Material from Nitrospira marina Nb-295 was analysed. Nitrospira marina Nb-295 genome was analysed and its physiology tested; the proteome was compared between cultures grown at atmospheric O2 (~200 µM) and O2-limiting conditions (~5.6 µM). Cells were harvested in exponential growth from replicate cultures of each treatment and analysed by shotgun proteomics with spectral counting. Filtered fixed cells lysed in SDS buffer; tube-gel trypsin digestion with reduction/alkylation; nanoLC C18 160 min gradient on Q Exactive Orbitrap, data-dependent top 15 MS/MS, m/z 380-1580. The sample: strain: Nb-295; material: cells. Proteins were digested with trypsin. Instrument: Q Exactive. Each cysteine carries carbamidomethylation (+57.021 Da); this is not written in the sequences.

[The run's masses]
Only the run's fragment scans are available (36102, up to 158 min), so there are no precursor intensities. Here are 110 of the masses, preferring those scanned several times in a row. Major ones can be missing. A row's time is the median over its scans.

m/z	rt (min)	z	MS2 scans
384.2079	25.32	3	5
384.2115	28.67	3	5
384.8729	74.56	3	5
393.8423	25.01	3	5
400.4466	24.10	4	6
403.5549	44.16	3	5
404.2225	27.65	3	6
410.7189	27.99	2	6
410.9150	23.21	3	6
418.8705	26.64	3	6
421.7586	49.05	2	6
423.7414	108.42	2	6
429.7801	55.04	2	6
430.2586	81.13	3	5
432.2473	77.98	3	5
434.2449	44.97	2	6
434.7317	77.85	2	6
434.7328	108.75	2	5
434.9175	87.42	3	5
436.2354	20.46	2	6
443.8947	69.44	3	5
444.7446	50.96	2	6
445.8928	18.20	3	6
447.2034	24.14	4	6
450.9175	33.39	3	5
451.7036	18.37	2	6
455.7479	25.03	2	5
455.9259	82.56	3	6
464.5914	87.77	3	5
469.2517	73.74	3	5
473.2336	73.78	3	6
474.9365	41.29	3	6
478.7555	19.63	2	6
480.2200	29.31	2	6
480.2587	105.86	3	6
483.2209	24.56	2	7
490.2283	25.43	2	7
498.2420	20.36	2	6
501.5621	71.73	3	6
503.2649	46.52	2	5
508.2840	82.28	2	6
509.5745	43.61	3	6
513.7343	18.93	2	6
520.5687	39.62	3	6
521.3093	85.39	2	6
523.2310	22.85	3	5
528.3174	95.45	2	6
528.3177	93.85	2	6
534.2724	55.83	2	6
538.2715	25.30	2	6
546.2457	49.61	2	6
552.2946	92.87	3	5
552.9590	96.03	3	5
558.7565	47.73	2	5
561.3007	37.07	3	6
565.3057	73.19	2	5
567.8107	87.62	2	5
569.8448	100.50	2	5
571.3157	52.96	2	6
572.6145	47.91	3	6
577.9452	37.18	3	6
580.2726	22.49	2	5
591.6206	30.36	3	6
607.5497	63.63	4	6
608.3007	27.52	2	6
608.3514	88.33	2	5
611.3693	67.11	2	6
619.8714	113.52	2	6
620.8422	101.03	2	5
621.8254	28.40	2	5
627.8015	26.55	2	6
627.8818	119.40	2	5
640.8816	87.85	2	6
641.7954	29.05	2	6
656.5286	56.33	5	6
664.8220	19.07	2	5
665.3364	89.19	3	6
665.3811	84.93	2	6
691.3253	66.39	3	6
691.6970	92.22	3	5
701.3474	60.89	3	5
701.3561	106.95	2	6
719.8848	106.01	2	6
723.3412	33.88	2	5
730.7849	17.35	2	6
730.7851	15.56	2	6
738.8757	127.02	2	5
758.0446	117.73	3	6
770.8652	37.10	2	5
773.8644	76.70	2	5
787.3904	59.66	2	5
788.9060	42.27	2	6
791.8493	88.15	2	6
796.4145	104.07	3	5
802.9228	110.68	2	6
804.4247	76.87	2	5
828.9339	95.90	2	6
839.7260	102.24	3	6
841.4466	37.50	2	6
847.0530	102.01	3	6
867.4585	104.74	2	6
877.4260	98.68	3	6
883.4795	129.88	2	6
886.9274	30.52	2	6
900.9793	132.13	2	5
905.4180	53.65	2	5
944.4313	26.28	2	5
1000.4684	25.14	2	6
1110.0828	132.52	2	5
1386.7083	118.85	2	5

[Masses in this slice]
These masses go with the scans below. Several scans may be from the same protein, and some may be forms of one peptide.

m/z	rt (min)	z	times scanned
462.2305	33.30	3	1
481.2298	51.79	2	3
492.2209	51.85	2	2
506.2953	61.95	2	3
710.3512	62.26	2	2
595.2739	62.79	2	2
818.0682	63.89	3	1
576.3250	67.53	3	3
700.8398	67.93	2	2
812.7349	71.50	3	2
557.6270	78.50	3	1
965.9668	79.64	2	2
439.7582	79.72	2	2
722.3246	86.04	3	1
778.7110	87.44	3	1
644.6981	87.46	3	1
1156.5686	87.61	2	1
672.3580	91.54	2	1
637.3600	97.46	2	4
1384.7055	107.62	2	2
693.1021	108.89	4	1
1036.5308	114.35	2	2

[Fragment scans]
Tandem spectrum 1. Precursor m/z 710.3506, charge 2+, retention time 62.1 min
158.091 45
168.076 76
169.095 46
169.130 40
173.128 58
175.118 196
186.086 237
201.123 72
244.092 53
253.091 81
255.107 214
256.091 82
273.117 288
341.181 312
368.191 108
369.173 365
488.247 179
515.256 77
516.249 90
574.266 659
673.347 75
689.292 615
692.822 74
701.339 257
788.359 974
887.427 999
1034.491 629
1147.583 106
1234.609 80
Peaks accounted for: {"y1": 175.118, "y5": 574.266, "y6": 689.292, "y7": 788.359, "y8": 887.427, "y9": 1034.491, "y10": 1147.583, "y11": 1234.609, "b2": 186.086, "b3": 273.117, "b2-H2O": 168.076, "b3-H2O": 255.107, "b3-NH3": 256.091, "b4-H2O": 368.191, "b4-NH3": 369.173, "b5-H2O": 515.256, "a2": 158.091, "precursor-H2O^2+": 701.339, "internal SI-CO": 173.128, "internal SI": 201.123}
Top candidate: QGSIFVVDNGNNR (weak, 50%) or QGSLFVVDNGNNR (weak, 50%)
Source protein: Putative NHL repeat protein (NIDE1420, B3U4K9, Nitrospira defluvii)

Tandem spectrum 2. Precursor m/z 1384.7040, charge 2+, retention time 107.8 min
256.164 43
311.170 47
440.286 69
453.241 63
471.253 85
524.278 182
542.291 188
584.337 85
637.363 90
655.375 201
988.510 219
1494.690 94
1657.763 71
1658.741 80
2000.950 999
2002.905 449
Peaks accounted for: {"y10": 988.510, "y15": 1494.690, "y16": 1657.763, "y19": 2000.950, "b6": 584.337, "b7": 655.375, "b7-H2O": 637.363, "internal AAI": 256.164}
Top candidate: LAISQAAIPFVYGNYGDQNGVASGLSR (weak, 60%)
Source protein: 2-oxoacid:ferredoxin oxidoreductase, beta subunit (forB, A0A0K2G8D4, Nitrospira moscoviensis), if the peptide is right

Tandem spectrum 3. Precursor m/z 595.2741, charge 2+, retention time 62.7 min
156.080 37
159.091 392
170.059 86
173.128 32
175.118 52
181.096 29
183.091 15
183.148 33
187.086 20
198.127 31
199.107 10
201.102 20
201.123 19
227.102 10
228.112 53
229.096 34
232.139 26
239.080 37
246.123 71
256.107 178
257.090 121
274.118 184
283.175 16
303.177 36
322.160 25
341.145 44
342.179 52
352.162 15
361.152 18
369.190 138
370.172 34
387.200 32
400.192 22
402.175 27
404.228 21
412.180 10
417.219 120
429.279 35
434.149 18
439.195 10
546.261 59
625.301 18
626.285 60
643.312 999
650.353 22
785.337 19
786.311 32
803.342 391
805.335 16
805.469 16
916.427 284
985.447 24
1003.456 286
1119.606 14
Peaks accounted for: {"y1": 175.118, "y2": 232.139, "y3": 303.177, "y4": 417.219, "y5": 546.261, "y6": 643.312, "y6^2+": 322.160, "y7": 803.342, "y7^2+": 402.175, "y8": 916.427, "y9": 1003.456, "b2": 274.118, "b3": 387.200, "y4-NH3": 400.192, "y6-H2O": 625.301, "y7-H2O": 785.337, "y7-NH3": 786.311, "y9-H2O": 985.447, "b2-H2O": 256.107, "b3-H2O": 369.190, "a2": 246.123, "internal SL-CO": 173.128, "internal PE-CO": 199.107, "internal SL": 201.123, "internal PE": 227.102, "internal PEN": 341.145, "internal SLC": 361.152, "internal PENA": 412.180, "imm. W": 159.091}
Top candidate: WSLCPENAGR (very strong, 99%)
Source protein: Plastocyanin-like domain-containing protein (NSPZN2_160026, A0ABN7LIR6, Nitrospira defluvii)

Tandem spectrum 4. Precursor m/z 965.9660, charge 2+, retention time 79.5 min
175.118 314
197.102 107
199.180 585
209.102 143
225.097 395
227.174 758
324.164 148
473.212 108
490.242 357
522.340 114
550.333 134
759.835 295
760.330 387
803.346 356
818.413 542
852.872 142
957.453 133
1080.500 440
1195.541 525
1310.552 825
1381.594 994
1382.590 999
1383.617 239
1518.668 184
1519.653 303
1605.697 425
Peaks accounted for: {"y1": 175.118, "y3": 490.242, "y9": 1195.541, "y10": 1310.552, "y11": 1381.594, "y12": 1518.668, "y12^2+": 759.835, "y13": 1605.697, "y13^2+": 803.346, "y14^2+": 852.872, "b2": 227.174, "b5": 550.333, "y3-NH3": 473.212, "a2": 199.180, "a5": 522.340, "precursor-NH3^2+": 957.453, "y12^2+ isotope": 760.330, "y11 isotope": 1382.590}
Top candidate: ILVSHADNFDSQNWER (strong, 90%)
Source protein: a variant or close relative of Aconitate hydratase A (acnA, A0A0K2G845, Nitrospira moscoviensis)

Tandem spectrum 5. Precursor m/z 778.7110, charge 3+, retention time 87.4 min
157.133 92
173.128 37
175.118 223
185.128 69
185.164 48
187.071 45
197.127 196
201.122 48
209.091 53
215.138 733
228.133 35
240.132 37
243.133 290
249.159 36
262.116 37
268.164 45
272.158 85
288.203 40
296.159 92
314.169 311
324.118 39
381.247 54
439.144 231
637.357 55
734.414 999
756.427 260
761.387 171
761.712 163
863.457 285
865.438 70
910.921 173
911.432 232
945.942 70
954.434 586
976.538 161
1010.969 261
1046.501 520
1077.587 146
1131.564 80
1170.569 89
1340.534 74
Peaks accounted for: no assignments
Top candidate: unidentified

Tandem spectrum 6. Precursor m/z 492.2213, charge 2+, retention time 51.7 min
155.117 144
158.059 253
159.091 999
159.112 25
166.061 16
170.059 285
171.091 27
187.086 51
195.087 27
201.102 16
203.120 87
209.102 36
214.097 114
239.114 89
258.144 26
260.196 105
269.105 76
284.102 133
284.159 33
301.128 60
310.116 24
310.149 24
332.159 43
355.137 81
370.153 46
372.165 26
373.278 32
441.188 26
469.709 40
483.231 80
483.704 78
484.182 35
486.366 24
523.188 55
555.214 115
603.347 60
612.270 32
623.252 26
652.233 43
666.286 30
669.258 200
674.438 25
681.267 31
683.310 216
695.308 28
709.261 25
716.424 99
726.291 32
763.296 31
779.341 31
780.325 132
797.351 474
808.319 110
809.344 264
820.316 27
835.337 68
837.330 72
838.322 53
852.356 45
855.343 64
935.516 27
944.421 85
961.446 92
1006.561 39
Peaks accounted for: {"y4": 612.270, "y5": 683.310, "y6": 797.351, "b2": 301.128, "b3": 372.165, "b4": 523.188, "b5": 709.261, "b6": 837.330, "y2-NH3": 258.144, "y5-NH3": 666.286, "y6-H2O": 779.341, "y6-NH3": 780.325, "b2-NH3": 284.102, "b3-NH3": 355.137, "a5": 681.267, "precursor-NH3^2+": 483.704, "imm. W": 159.091}
Top candidate: WNAEWQK with a sodium ion in place of a proton (+21.982 Da); the site is not settled (strong, 90%)
Source protein: Putative Nitrite oxidoreductase, membrane subunit (NITMOv2_3624, A0A0K2GGE5, Nitrospira moscoviensis)

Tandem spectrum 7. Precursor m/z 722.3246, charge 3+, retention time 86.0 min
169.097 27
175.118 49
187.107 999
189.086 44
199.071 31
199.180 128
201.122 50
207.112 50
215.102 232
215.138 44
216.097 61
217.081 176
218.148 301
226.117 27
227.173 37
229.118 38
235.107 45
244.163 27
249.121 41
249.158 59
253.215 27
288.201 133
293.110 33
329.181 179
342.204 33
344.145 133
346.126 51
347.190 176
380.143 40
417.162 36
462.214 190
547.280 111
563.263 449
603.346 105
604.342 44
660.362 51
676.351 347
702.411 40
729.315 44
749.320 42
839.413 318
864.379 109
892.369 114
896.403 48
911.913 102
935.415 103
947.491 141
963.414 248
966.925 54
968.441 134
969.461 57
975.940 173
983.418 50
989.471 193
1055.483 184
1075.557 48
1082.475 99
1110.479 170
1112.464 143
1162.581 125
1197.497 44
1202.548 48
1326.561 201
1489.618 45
Peaks accounted for: {"y2": 218.148, "y3": 347.190, "y5": 563.263, "y6": 676.351, "y7": 839.413, "y8": 968.441, "y9": 1055.483, "y10": 1202.548, "y16^2+": 975.940, "b2": 215.102, "b3": 344.145, "b6": 729.315, "b7": 892.369, "b8": 963.414, "b9": 1110.479, "b10": 1197.497, "b11": 1326.561, "b12": 1489.618, "y2-NH3": 201.122, "y3-H2O": 329.181, "y16-H2O^2+": 966.925, "a2": 187.107, "a7": 864.379, "a8": 935.415, "internal SE-CO": 189.086, "internal SE-H2O": 199.071, "internal YA-CO": 207.112, "internal SE": 217.081, "internal VE": 229.118, "internal YA": 235.107, "internal EY": 293.110, "internal SEE": 346.126, "internal SEY": 380.143, "internal SEEA": 417.162}
Top candidate: N[Deamidated]VENDRYAFSEYISEEAK (very strong, 98%)
Source protein: 2-oxoacid:ferredoxin oxidoreductase, beta subunit (forB, A0A0K2G8D4, Nitrospira moscoviensis)

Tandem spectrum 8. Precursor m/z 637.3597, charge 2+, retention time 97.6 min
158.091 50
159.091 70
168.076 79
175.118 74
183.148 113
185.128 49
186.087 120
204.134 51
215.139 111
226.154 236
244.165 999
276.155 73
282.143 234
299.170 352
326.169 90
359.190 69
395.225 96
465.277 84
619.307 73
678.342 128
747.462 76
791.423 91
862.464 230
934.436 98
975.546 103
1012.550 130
Peaks accounted for: {"y2": 244.165, "y3": 359.190, "y6": 678.342, "y7": 791.423, "y8": 862.464, "y9": 975.546, "b2": 186.087, "b3": 299.170, "y2-H2O": 226.154, "b2-H2O": 168.076, "b3-NH3": 282.143, "b4-NH3": 395.225, "b5-H2O": 465.277, "b10-H2O": 1012.550, "a2": 158.091, "internal LA": 185.128, "internal LT": 215.139}
Top candidate: QGILALTFADPK (very strong, 99%)
Source protein: a variant or close relative of Aconitate hydratase A (acnA, A0A0K2G845, Nitrospira moscoviensis)

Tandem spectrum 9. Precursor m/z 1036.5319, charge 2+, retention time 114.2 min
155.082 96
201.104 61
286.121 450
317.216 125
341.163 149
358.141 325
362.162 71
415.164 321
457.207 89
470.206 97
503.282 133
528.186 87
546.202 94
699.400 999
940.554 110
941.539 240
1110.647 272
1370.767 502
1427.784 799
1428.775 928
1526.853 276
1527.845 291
Peaks accounted for: {"y3": 317.216, "y5": 503.282, "y11": 1110.647, "y13": 1370.767, "y14": 1427.784, "y15": 1526.853, "b3": 286.121, "b5": 546.202, "internal GP": 155.082, "internal PME": 358.141, "internal GPME": 415.164, "internal PMEV": 457.207, "y15 isotope": 1527.845}
Top candidate: MGPMEVGPYGVLQPIADGLK (strong, 90%)
Source protein: NADH-quinone oxidoreductase subunit H (nuoH, D8PAX2, Nitrospira defluvii)

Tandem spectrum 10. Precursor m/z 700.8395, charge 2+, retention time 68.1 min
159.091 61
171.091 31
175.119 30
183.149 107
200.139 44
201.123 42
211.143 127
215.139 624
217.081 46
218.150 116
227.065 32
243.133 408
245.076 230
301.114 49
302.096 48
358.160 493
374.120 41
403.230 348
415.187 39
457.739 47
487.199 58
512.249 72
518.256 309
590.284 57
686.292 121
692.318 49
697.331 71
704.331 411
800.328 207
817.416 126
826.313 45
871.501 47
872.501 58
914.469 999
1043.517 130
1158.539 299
Peaks accounted for: {"y2": 218.150, "y4": 403.230, "y5": 518.256, "y6": 704.331, "y7": 817.416, "y8": 914.469, "y8^2+": 457.739, "y9": 1043.517, "y10": 1158.539, "b2": 243.133, "b3": 358.160, "b4": 487.199, "b6": 697.331, "y2-H2O": 200.139, "y2-NH3": 201.123, "a2": 215.139, "precursor-NH3^2+": 692.318, "internal PL-CO": 183.149, "internal PL": 211.143, "internal ED-CO": 217.081, "internal ED-H2O": 227.065, "internal ED": 245.076, "internal DGQ": 301.114, "internal EDE": 374.120, "internal PLWD": 512.249, "imm. W": 159.091}
Top candidate: LEDEPLWDGQAK (very strong, 99%)
Source protein: Alternative thymidylate synthase-like protein (NITMOv2_4862, A0A0K2GJU8, Nitrospira moscoviensis)

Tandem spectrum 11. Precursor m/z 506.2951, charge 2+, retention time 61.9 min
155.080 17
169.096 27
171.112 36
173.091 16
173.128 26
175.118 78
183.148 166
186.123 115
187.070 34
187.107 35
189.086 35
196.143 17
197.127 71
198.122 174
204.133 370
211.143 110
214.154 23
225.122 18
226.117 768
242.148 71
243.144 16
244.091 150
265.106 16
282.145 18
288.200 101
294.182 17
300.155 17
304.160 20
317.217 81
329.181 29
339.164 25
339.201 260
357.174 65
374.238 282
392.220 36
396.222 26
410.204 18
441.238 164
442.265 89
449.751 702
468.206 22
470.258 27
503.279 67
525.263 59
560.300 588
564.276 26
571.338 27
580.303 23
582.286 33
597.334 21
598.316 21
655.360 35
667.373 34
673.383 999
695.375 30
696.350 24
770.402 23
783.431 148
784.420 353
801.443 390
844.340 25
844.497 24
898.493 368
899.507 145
Peaks accounted for: {"y2": 204.133, "y3": 317.217, "y4": 374.238, "y5": 503.279, "y6": 560.300, "y7": 673.383, "y8": 801.443, "y9": 898.493, "y9^2+": 449.751, "b2": 211.143, "b3": 339.201, "b7": 695.375, "y2-H2O": 186.123, "y2-NH3": 187.107, "y8-H2O": 783.431, "y8-NH3": 784.420, "y8-H2O^2+": 392.220, "y9-NH3^2+": 441.238, "a2": 183.148, "a7": 667.373, "internal LG": 171.112, "internal GE": 187.070, "internal PQ-CO": 198.122, "internal QL-CO": 214.154, "internal PQ": 226.117, "internal QL": 242.148, "internal GEG": 244.091, "internal LGE-H2O": 282.145, "internal LGE": 300.155, "internal LGEG": 357.174, "internal PQLG": 396.222, "internal PQLGE": 525.263, "internal PQLGEG": 582.286}
Top candidate: IPQLGEGLGK (very weak, 35%) or LPQLGEGLGK (very weak, 30%) or LPQLGEGIGK (very weak, 30%)
Source protein: Sec-independent protein translocase protein TatA (tatA3, D8P8B2, Nitrospira defluvii)

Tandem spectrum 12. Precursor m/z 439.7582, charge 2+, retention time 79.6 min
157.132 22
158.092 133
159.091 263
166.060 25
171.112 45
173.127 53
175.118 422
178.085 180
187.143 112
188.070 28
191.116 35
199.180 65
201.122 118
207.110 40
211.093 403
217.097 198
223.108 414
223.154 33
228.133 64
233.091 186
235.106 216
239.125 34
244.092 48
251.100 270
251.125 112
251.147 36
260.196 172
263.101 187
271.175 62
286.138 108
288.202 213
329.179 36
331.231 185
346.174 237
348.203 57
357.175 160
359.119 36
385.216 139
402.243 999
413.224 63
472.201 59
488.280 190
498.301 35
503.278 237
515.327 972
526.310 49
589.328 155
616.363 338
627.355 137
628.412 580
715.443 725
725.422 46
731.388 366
Peaks accounted for: {"y1": 175.118, "y2": 288.202, "y4": 402.243, "y5": 515.327, "y6": 628.412, "y7": 715.443, "b2": 251.100, "y1-NH3": 158.092, "y2-NH3": 271.175, "y4-NH3": 385.216, "y5-NH3": 498.301, "b2-H2O": 233.091, "b3-H2O": 346.174, "a2": 223.108, "internal LG": 171.112, "internal SL-CO": 173.127, "internal SL": 201.122, "internal LGG": 228.133}
Top candidate: YSLLGGLR (very strong, 99%)
Source protein: NADH-quinone oxidoreductase subunit H (nuoH, D8PAX2, Nitrospira defluvii)

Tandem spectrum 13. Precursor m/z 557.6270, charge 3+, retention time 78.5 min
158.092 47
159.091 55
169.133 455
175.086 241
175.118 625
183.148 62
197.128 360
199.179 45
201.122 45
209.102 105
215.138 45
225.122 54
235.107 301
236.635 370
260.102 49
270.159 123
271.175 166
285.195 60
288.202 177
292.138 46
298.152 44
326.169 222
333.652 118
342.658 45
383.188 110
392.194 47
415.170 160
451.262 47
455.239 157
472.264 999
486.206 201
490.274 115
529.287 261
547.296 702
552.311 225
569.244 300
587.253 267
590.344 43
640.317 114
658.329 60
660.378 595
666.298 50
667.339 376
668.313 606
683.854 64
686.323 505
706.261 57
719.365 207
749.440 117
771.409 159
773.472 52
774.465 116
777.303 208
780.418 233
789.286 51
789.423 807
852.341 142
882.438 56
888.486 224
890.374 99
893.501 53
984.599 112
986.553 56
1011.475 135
Peaks accounted for: no assignments
Top candidate: not identified

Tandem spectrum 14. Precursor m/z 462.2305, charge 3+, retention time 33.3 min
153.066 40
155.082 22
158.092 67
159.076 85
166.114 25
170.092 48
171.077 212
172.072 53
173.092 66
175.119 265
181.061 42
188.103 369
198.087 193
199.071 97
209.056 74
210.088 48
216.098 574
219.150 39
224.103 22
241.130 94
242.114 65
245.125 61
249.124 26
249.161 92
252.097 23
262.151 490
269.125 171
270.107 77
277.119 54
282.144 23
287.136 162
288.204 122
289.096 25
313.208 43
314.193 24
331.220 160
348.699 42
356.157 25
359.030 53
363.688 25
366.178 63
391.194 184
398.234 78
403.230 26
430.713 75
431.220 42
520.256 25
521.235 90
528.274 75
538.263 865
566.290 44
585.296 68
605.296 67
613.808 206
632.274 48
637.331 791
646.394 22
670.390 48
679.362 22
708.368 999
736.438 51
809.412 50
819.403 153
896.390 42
Peaks accounted for: {"y1": 175.119, "y2": 331.220, "y2^2+": 166.114, "y5^2+": 348.699, "y6^2+": 398.234, "y8^2+": 528.274, "y9^2+": 585.296, "y10^2+": 613.808, "b2": 159.076, "b3": 216.098, "y1-NH3": 158.092, "y2-H2O": 313.208, "y2-NH3": 314.193, "y5-NH3": 679.362, "y10-NH3^2+": 605.296, "b3-H2O": 198.087, "a3": 188.103, "internal EVH": 366.178}
Top candidate: GTGNMEVHLDRR (strong, 90%)
Source protein: Transcription termination factor Rho (rho, A0A0K2G8R5, Nitrospira moscoviensis)

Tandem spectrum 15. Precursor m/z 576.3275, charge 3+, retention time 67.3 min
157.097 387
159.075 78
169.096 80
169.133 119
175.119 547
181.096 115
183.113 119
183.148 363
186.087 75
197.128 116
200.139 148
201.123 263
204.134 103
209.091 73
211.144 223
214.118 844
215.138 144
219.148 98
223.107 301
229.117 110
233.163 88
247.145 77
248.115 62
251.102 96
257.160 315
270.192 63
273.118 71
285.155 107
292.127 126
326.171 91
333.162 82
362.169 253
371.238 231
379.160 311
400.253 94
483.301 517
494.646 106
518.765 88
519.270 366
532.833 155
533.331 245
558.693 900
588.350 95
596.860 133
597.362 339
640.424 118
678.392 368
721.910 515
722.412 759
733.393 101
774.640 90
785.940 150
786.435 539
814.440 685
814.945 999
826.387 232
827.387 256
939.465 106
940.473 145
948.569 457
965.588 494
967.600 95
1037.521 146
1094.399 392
Peaks accounted for: {"y1": 175.119, "y8": 965.588, "y8^2+": 483.301, "y9^2+": 532.833, "y10^2+": 596.860, "y11^2+": 678.392, "y12^2+": 721.910, "y14^2+": 785.940, "y15^2+": 814.440, "b2": 157.097, "b3": 214.118, "b4": 285.155, "y8-NH3": 948.569, "y10-NH3^2+": 588.350, "a4": 257.160, "internal GGA": 186.087, "internal GGAS": 273.118, "internal SYQ": 379.160, "y12^2+ isotope": 722.412, "y15^2+ isotope": 814.945}
Top candidate: VGGASYQVPVE[Methyl]IR[Methyl]PAR (moderate, 75%)
Source protein: Small ribosomal subunit protein uS7 (rpsG, A0A0K2G9L3, Nitrospira moscoviensis), if the peptide is right

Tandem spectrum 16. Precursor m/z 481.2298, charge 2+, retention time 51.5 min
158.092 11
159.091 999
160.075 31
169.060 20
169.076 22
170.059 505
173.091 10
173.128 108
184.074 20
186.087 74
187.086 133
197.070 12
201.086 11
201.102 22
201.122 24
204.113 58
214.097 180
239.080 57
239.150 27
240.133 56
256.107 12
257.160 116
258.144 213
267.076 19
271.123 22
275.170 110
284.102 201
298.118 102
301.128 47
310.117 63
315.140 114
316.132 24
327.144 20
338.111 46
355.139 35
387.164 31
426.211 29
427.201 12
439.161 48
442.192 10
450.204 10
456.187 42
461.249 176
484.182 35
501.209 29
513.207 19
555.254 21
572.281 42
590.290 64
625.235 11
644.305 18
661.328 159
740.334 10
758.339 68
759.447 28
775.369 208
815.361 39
Relative to scan 6, this peptide measures about 21.98 Da lighter. Recurring here: scan 6's b2. Moved by the same mass: scan 6's b4 to 501.209, y4 to 590.290, y5 to 661.328, y6 to 775.369.
Peaks accounted for: {"y2": 275.170, "y3": 461.249, "y4": 590.290, "y5": 661.328, "y6": 775.369, "b2": 301.128, "b4": 501.209, "y2-H2O": 257.160, "y2-NH3": 258.144, "y4-H2O": 572.281, "y5-NH3": 644.305, "y6-NH3": 758.339, "b2-NH3": 284.102, "b3-NH3": 355.139, "b4-NH3": 484.182, "internal NA-CO": 158.092, "internal AE-CO": 173.091, "internal NA": 186.087, "internal AE": 201.086, "internal AEW": 387.164, "imm. W": 159.091}
Top candidate: WNAEWQK (very strong, 99%)
Source protein: Putative Nitrite oxidoreductase, membrane subunit (NITMOv2_3624, A0A0K2GGE5, Nitrospira moscoviensis)

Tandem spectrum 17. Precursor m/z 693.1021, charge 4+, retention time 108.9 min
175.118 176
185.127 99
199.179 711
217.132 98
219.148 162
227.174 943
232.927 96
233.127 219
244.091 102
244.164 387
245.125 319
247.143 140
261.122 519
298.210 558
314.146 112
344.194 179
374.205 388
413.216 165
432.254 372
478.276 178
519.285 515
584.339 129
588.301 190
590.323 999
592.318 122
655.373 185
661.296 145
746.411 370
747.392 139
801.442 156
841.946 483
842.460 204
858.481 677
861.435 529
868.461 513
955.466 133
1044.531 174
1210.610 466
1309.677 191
Peaks accounted for: {"y1": 175.118, "y4": 432.254, "y5": 519.285, "y6": 590.323, "y8": 746.411, "y9": 861.435, "b2": 185.127, "b3": 298.210, "b6": 584.339, "b7": 655.373, "y2-NH3": 245.125, "internal PFV": 344.194}
Top candidate: LAISQAAIPFVYGNYGDQN[Deamidated]GVASGLSR (strong, 90%)
Source protein: 2-oxoacid:ferredoxin oxidoreductase, beta subunit (forB, A0A0K2G8D4, Nitrospira moscoviensis)

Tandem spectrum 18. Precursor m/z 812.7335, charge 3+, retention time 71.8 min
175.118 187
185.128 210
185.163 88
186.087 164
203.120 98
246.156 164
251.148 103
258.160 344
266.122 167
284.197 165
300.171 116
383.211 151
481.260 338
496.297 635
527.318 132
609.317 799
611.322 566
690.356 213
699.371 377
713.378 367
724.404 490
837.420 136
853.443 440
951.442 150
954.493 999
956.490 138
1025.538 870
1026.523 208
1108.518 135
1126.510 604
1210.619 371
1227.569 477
Peaks accounted for: {"y1": 175.118, "y2": 246.156, "y3": 383.211, "y4": 496.297, "y5": 611.322, "y6": 724.404, "y7": 853.443, "y8": 954.493, "y9": 1025.538, "y11": 1210.619, "b4": 481.260, "b5": 609.317, "b7": 837.420, "b9": 951.442, "a2": 203.120, "internal QG": 186.087, "internal IH": 251.148, "internal HQ": 266.122}
Top candidate: VMIHQPMGGFQGQATEIDIHAR (very strong, 99%)
Source protein: ATP-dependent Clp protease proteolytic subunit (clpP, D8P9Y3, Nitrospira defluvii)

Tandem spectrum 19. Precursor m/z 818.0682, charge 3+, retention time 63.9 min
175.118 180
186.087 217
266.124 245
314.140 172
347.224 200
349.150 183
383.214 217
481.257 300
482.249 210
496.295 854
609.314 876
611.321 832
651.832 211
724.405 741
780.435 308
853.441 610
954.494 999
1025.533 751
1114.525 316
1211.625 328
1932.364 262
Compared with scan 18, the neutral mass is about 16.00 Da heavier. The peaks in common include that scan's y1, y3, y4, y5, y6, y7, y8 and y9.
Peaks accounted for: {"y1": 175.118, "y3": 383.214, "y4": 496.295, "y5": 611.321, "y6": 724.405, "y7": 853.441, "y8": 954.494, "y9": 1025.533, "b4": 481.257, "b5": 609.314, "b10": 1114.525, "internal QG": 186.087, "internal HQ": 266.124}
Top candidate: VMIHQPM[Oxidation]GGFQGQATEIDIHAR (very strong, 98%)
Source protein: ATP-dependent Clp protease proteolytic subunit (clpP, D8P9Y3, Nitrospira defluvii)

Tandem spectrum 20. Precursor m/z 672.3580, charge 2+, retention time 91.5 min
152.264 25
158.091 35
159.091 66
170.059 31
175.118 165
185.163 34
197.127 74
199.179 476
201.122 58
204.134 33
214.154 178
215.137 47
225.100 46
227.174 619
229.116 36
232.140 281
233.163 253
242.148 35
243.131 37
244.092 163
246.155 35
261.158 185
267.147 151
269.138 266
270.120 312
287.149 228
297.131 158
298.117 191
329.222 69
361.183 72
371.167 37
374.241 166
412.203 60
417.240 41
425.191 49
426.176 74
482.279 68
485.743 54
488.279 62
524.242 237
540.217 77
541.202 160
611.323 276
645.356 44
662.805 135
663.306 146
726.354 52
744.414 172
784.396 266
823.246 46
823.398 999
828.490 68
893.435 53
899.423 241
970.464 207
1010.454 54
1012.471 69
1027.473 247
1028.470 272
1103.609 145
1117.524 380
Peaks accounted for: {"y1": 175.118, "y2": 232.140, "y4": 482.279, "y5": 611.323, "y6": 726.354, "y7": 823.398, "y7^2+": 412.203, "y8": 970.464, "y8^2+": 485.743, "y9": 1117.524, "b2": 227.174, "b3": 374.241, "y1-NH3": 158.091, "a2": 199.179, "internal LF-CO": 233.163, "internal LF": 261.158}
Top candidate: ILFFPDEHLGR (very strong, 99%)
Source protein: Quinolinate synthase (nadA, A0A0K2G935, Nitrospira moscoviensis)

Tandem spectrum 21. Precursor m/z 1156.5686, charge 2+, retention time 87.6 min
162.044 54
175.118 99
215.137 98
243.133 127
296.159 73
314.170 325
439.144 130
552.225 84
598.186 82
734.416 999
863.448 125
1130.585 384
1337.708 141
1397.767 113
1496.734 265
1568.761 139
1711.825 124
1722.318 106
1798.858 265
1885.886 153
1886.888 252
Peaks accounted for: {"y1": 175.118, "y6": 734.416, "y13": 1496.734, "y16": 1711.825, "y17": 1798.858, "y18": 1885.886, "b2": 243.133, "b3": 314.170, "b3-H2O": 296.159, "a2": 215.137, "y18 isotope": 1886.888}
Top candidate: EIALSSGSACTSATLEPSYVLR (strong, 90%)
Source protein: Cysteine desulfurase IscS (iscS, A0ABM8QWA2, Nitrospira defluvii)

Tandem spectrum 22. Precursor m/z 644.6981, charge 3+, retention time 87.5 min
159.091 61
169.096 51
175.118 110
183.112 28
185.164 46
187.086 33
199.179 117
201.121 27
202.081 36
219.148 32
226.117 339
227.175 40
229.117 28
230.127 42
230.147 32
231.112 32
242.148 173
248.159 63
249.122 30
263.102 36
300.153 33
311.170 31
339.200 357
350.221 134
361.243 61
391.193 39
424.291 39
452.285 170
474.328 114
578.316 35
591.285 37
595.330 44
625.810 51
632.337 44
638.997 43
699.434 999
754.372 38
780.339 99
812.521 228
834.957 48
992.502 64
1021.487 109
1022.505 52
Peaks accounted for: {"y2": 248.159, "y3": 361.243, "y4": 474.328, "y6": 699.434, "y6^2+": 350.221, "y7": 812.521, "b9": 1021.487, "y2-H2O": 230.147, "b3-NH3": 339.200, "internal LL-CO": 199.179, "internal PQ": 226.117, "internal LL": 227.175, "internal QL": 242.148, "internal FD": 263.102, "internal KFD": 391.193, "internal LPQL": 452.285}
Top candidate: VQKFDTSTNVLPQLLTK (strong, 90%)
Source protein: Putative NHL repeat protein (NIDE1420, B3U4K9, Nitrospira defluvii)

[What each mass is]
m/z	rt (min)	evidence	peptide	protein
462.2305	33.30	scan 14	GTGNMEVHLDRR	rho
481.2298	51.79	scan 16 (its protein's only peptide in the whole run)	WNAEWQK	Putative Nitrite oxidoreductase, membrane subunit (A0A0K2GGE5) (rests on one peptide)
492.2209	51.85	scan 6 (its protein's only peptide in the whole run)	WNAEWQK with a sodium ion in place of a proton (+21.982 Da); the site is not settled	Putative Nitrite oxidoreductase, membrane subunit (A0A0K2GGE5) (rests on one peptide)
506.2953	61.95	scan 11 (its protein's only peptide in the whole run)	IPQLGEGLGK (I or L uncertain)	tatA3 (rests on one peptide)
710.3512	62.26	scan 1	QGSIFVVDNGNNR (I or L uncertain)	Putative NHL repeat protein (B3U4K9)
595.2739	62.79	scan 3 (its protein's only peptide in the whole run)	WSLCPENAGR	Plastocyanin-like domain-containing protein (A0ABN7LIR6) (rests on one peptide)
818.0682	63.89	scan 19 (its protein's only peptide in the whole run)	VMIHQPM[Oxidation]GGFQGQATEIDIHAR	clpP (rests on one peptide)
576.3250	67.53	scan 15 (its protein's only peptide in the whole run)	VGGASYQVPVE[Methyl]IR[Methyl]PAR (uncertain)	rpsG, if the peptide is right (rests on one peptide)
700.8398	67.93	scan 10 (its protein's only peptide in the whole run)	LEDEPLWDGQAK	Alternative thymidylate synthase-like protein (A0A0K2GJU8) (rests on one peptide)
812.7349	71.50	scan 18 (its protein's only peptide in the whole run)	VMIHQPMGGFQGQATEIDIHAR	clpP (rests on one peptide)
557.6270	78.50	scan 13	unknown	-
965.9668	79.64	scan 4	ILVSHADNFDSQNWER	a variant or close relative of acnA
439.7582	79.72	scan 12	YSLLGGLR	nuoH
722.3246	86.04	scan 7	N[Deamidated]VENDRYAFSEYISEEAK	forB
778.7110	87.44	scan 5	unknown	-
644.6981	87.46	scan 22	VQKFDTSTNVLPQLLTK	Putative NHL repeat protein (B3U4K9)
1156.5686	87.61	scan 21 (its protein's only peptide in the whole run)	EIALSSGSACTSATLEPSYVLR	iscS (rests on one peptide)
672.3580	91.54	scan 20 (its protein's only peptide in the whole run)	ILFFPDEHLGR	nadA (rests on one peptide)
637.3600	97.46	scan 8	QGILALTFADPK	a variant or close relative of acnA
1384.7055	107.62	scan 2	LAISQAAIPFVYGNYGDQNGVASGLSR (uncertain)	forB, if the peptide is right
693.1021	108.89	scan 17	LAISQAAIPFVYGNYGDQN[Deamidated]GVASGLSR	forB
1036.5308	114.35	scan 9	MGPMEVGPYGVLQPIADGLK	nuoH

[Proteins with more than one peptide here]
- Scans 1 and 22: 2 peptides of Putative NHL repeat protein (NIDE1420, B3U4K9, Nitrospira defluvii). These scans cover residues 692-704 and 849-865 of its 989 residues.
- Scans 4 and 8: 2 peptides of Aconitate hydratase A (acnA, A0A0K2G845, Nitrospira moscoviensis) or of its close relatives.
- Scans 7 and 17: 2 peptides of 2-oxoacid:ferredoxin oxidoreductase, beta subunit (forB, A0A0K2G8D4, Nitrospira moscoviensis). These scans cover residues 84-110 and 256-273 of its 299 residues. Scan 2 may belong here too.
- Scans 9 and 12: 2 peptides of NADH-quinone oxidoreductase subunit H (nuoH, D8PAX2, Nitrospira defluvii). These scans cover residues 43-62 and 149-156 of its 355 residues.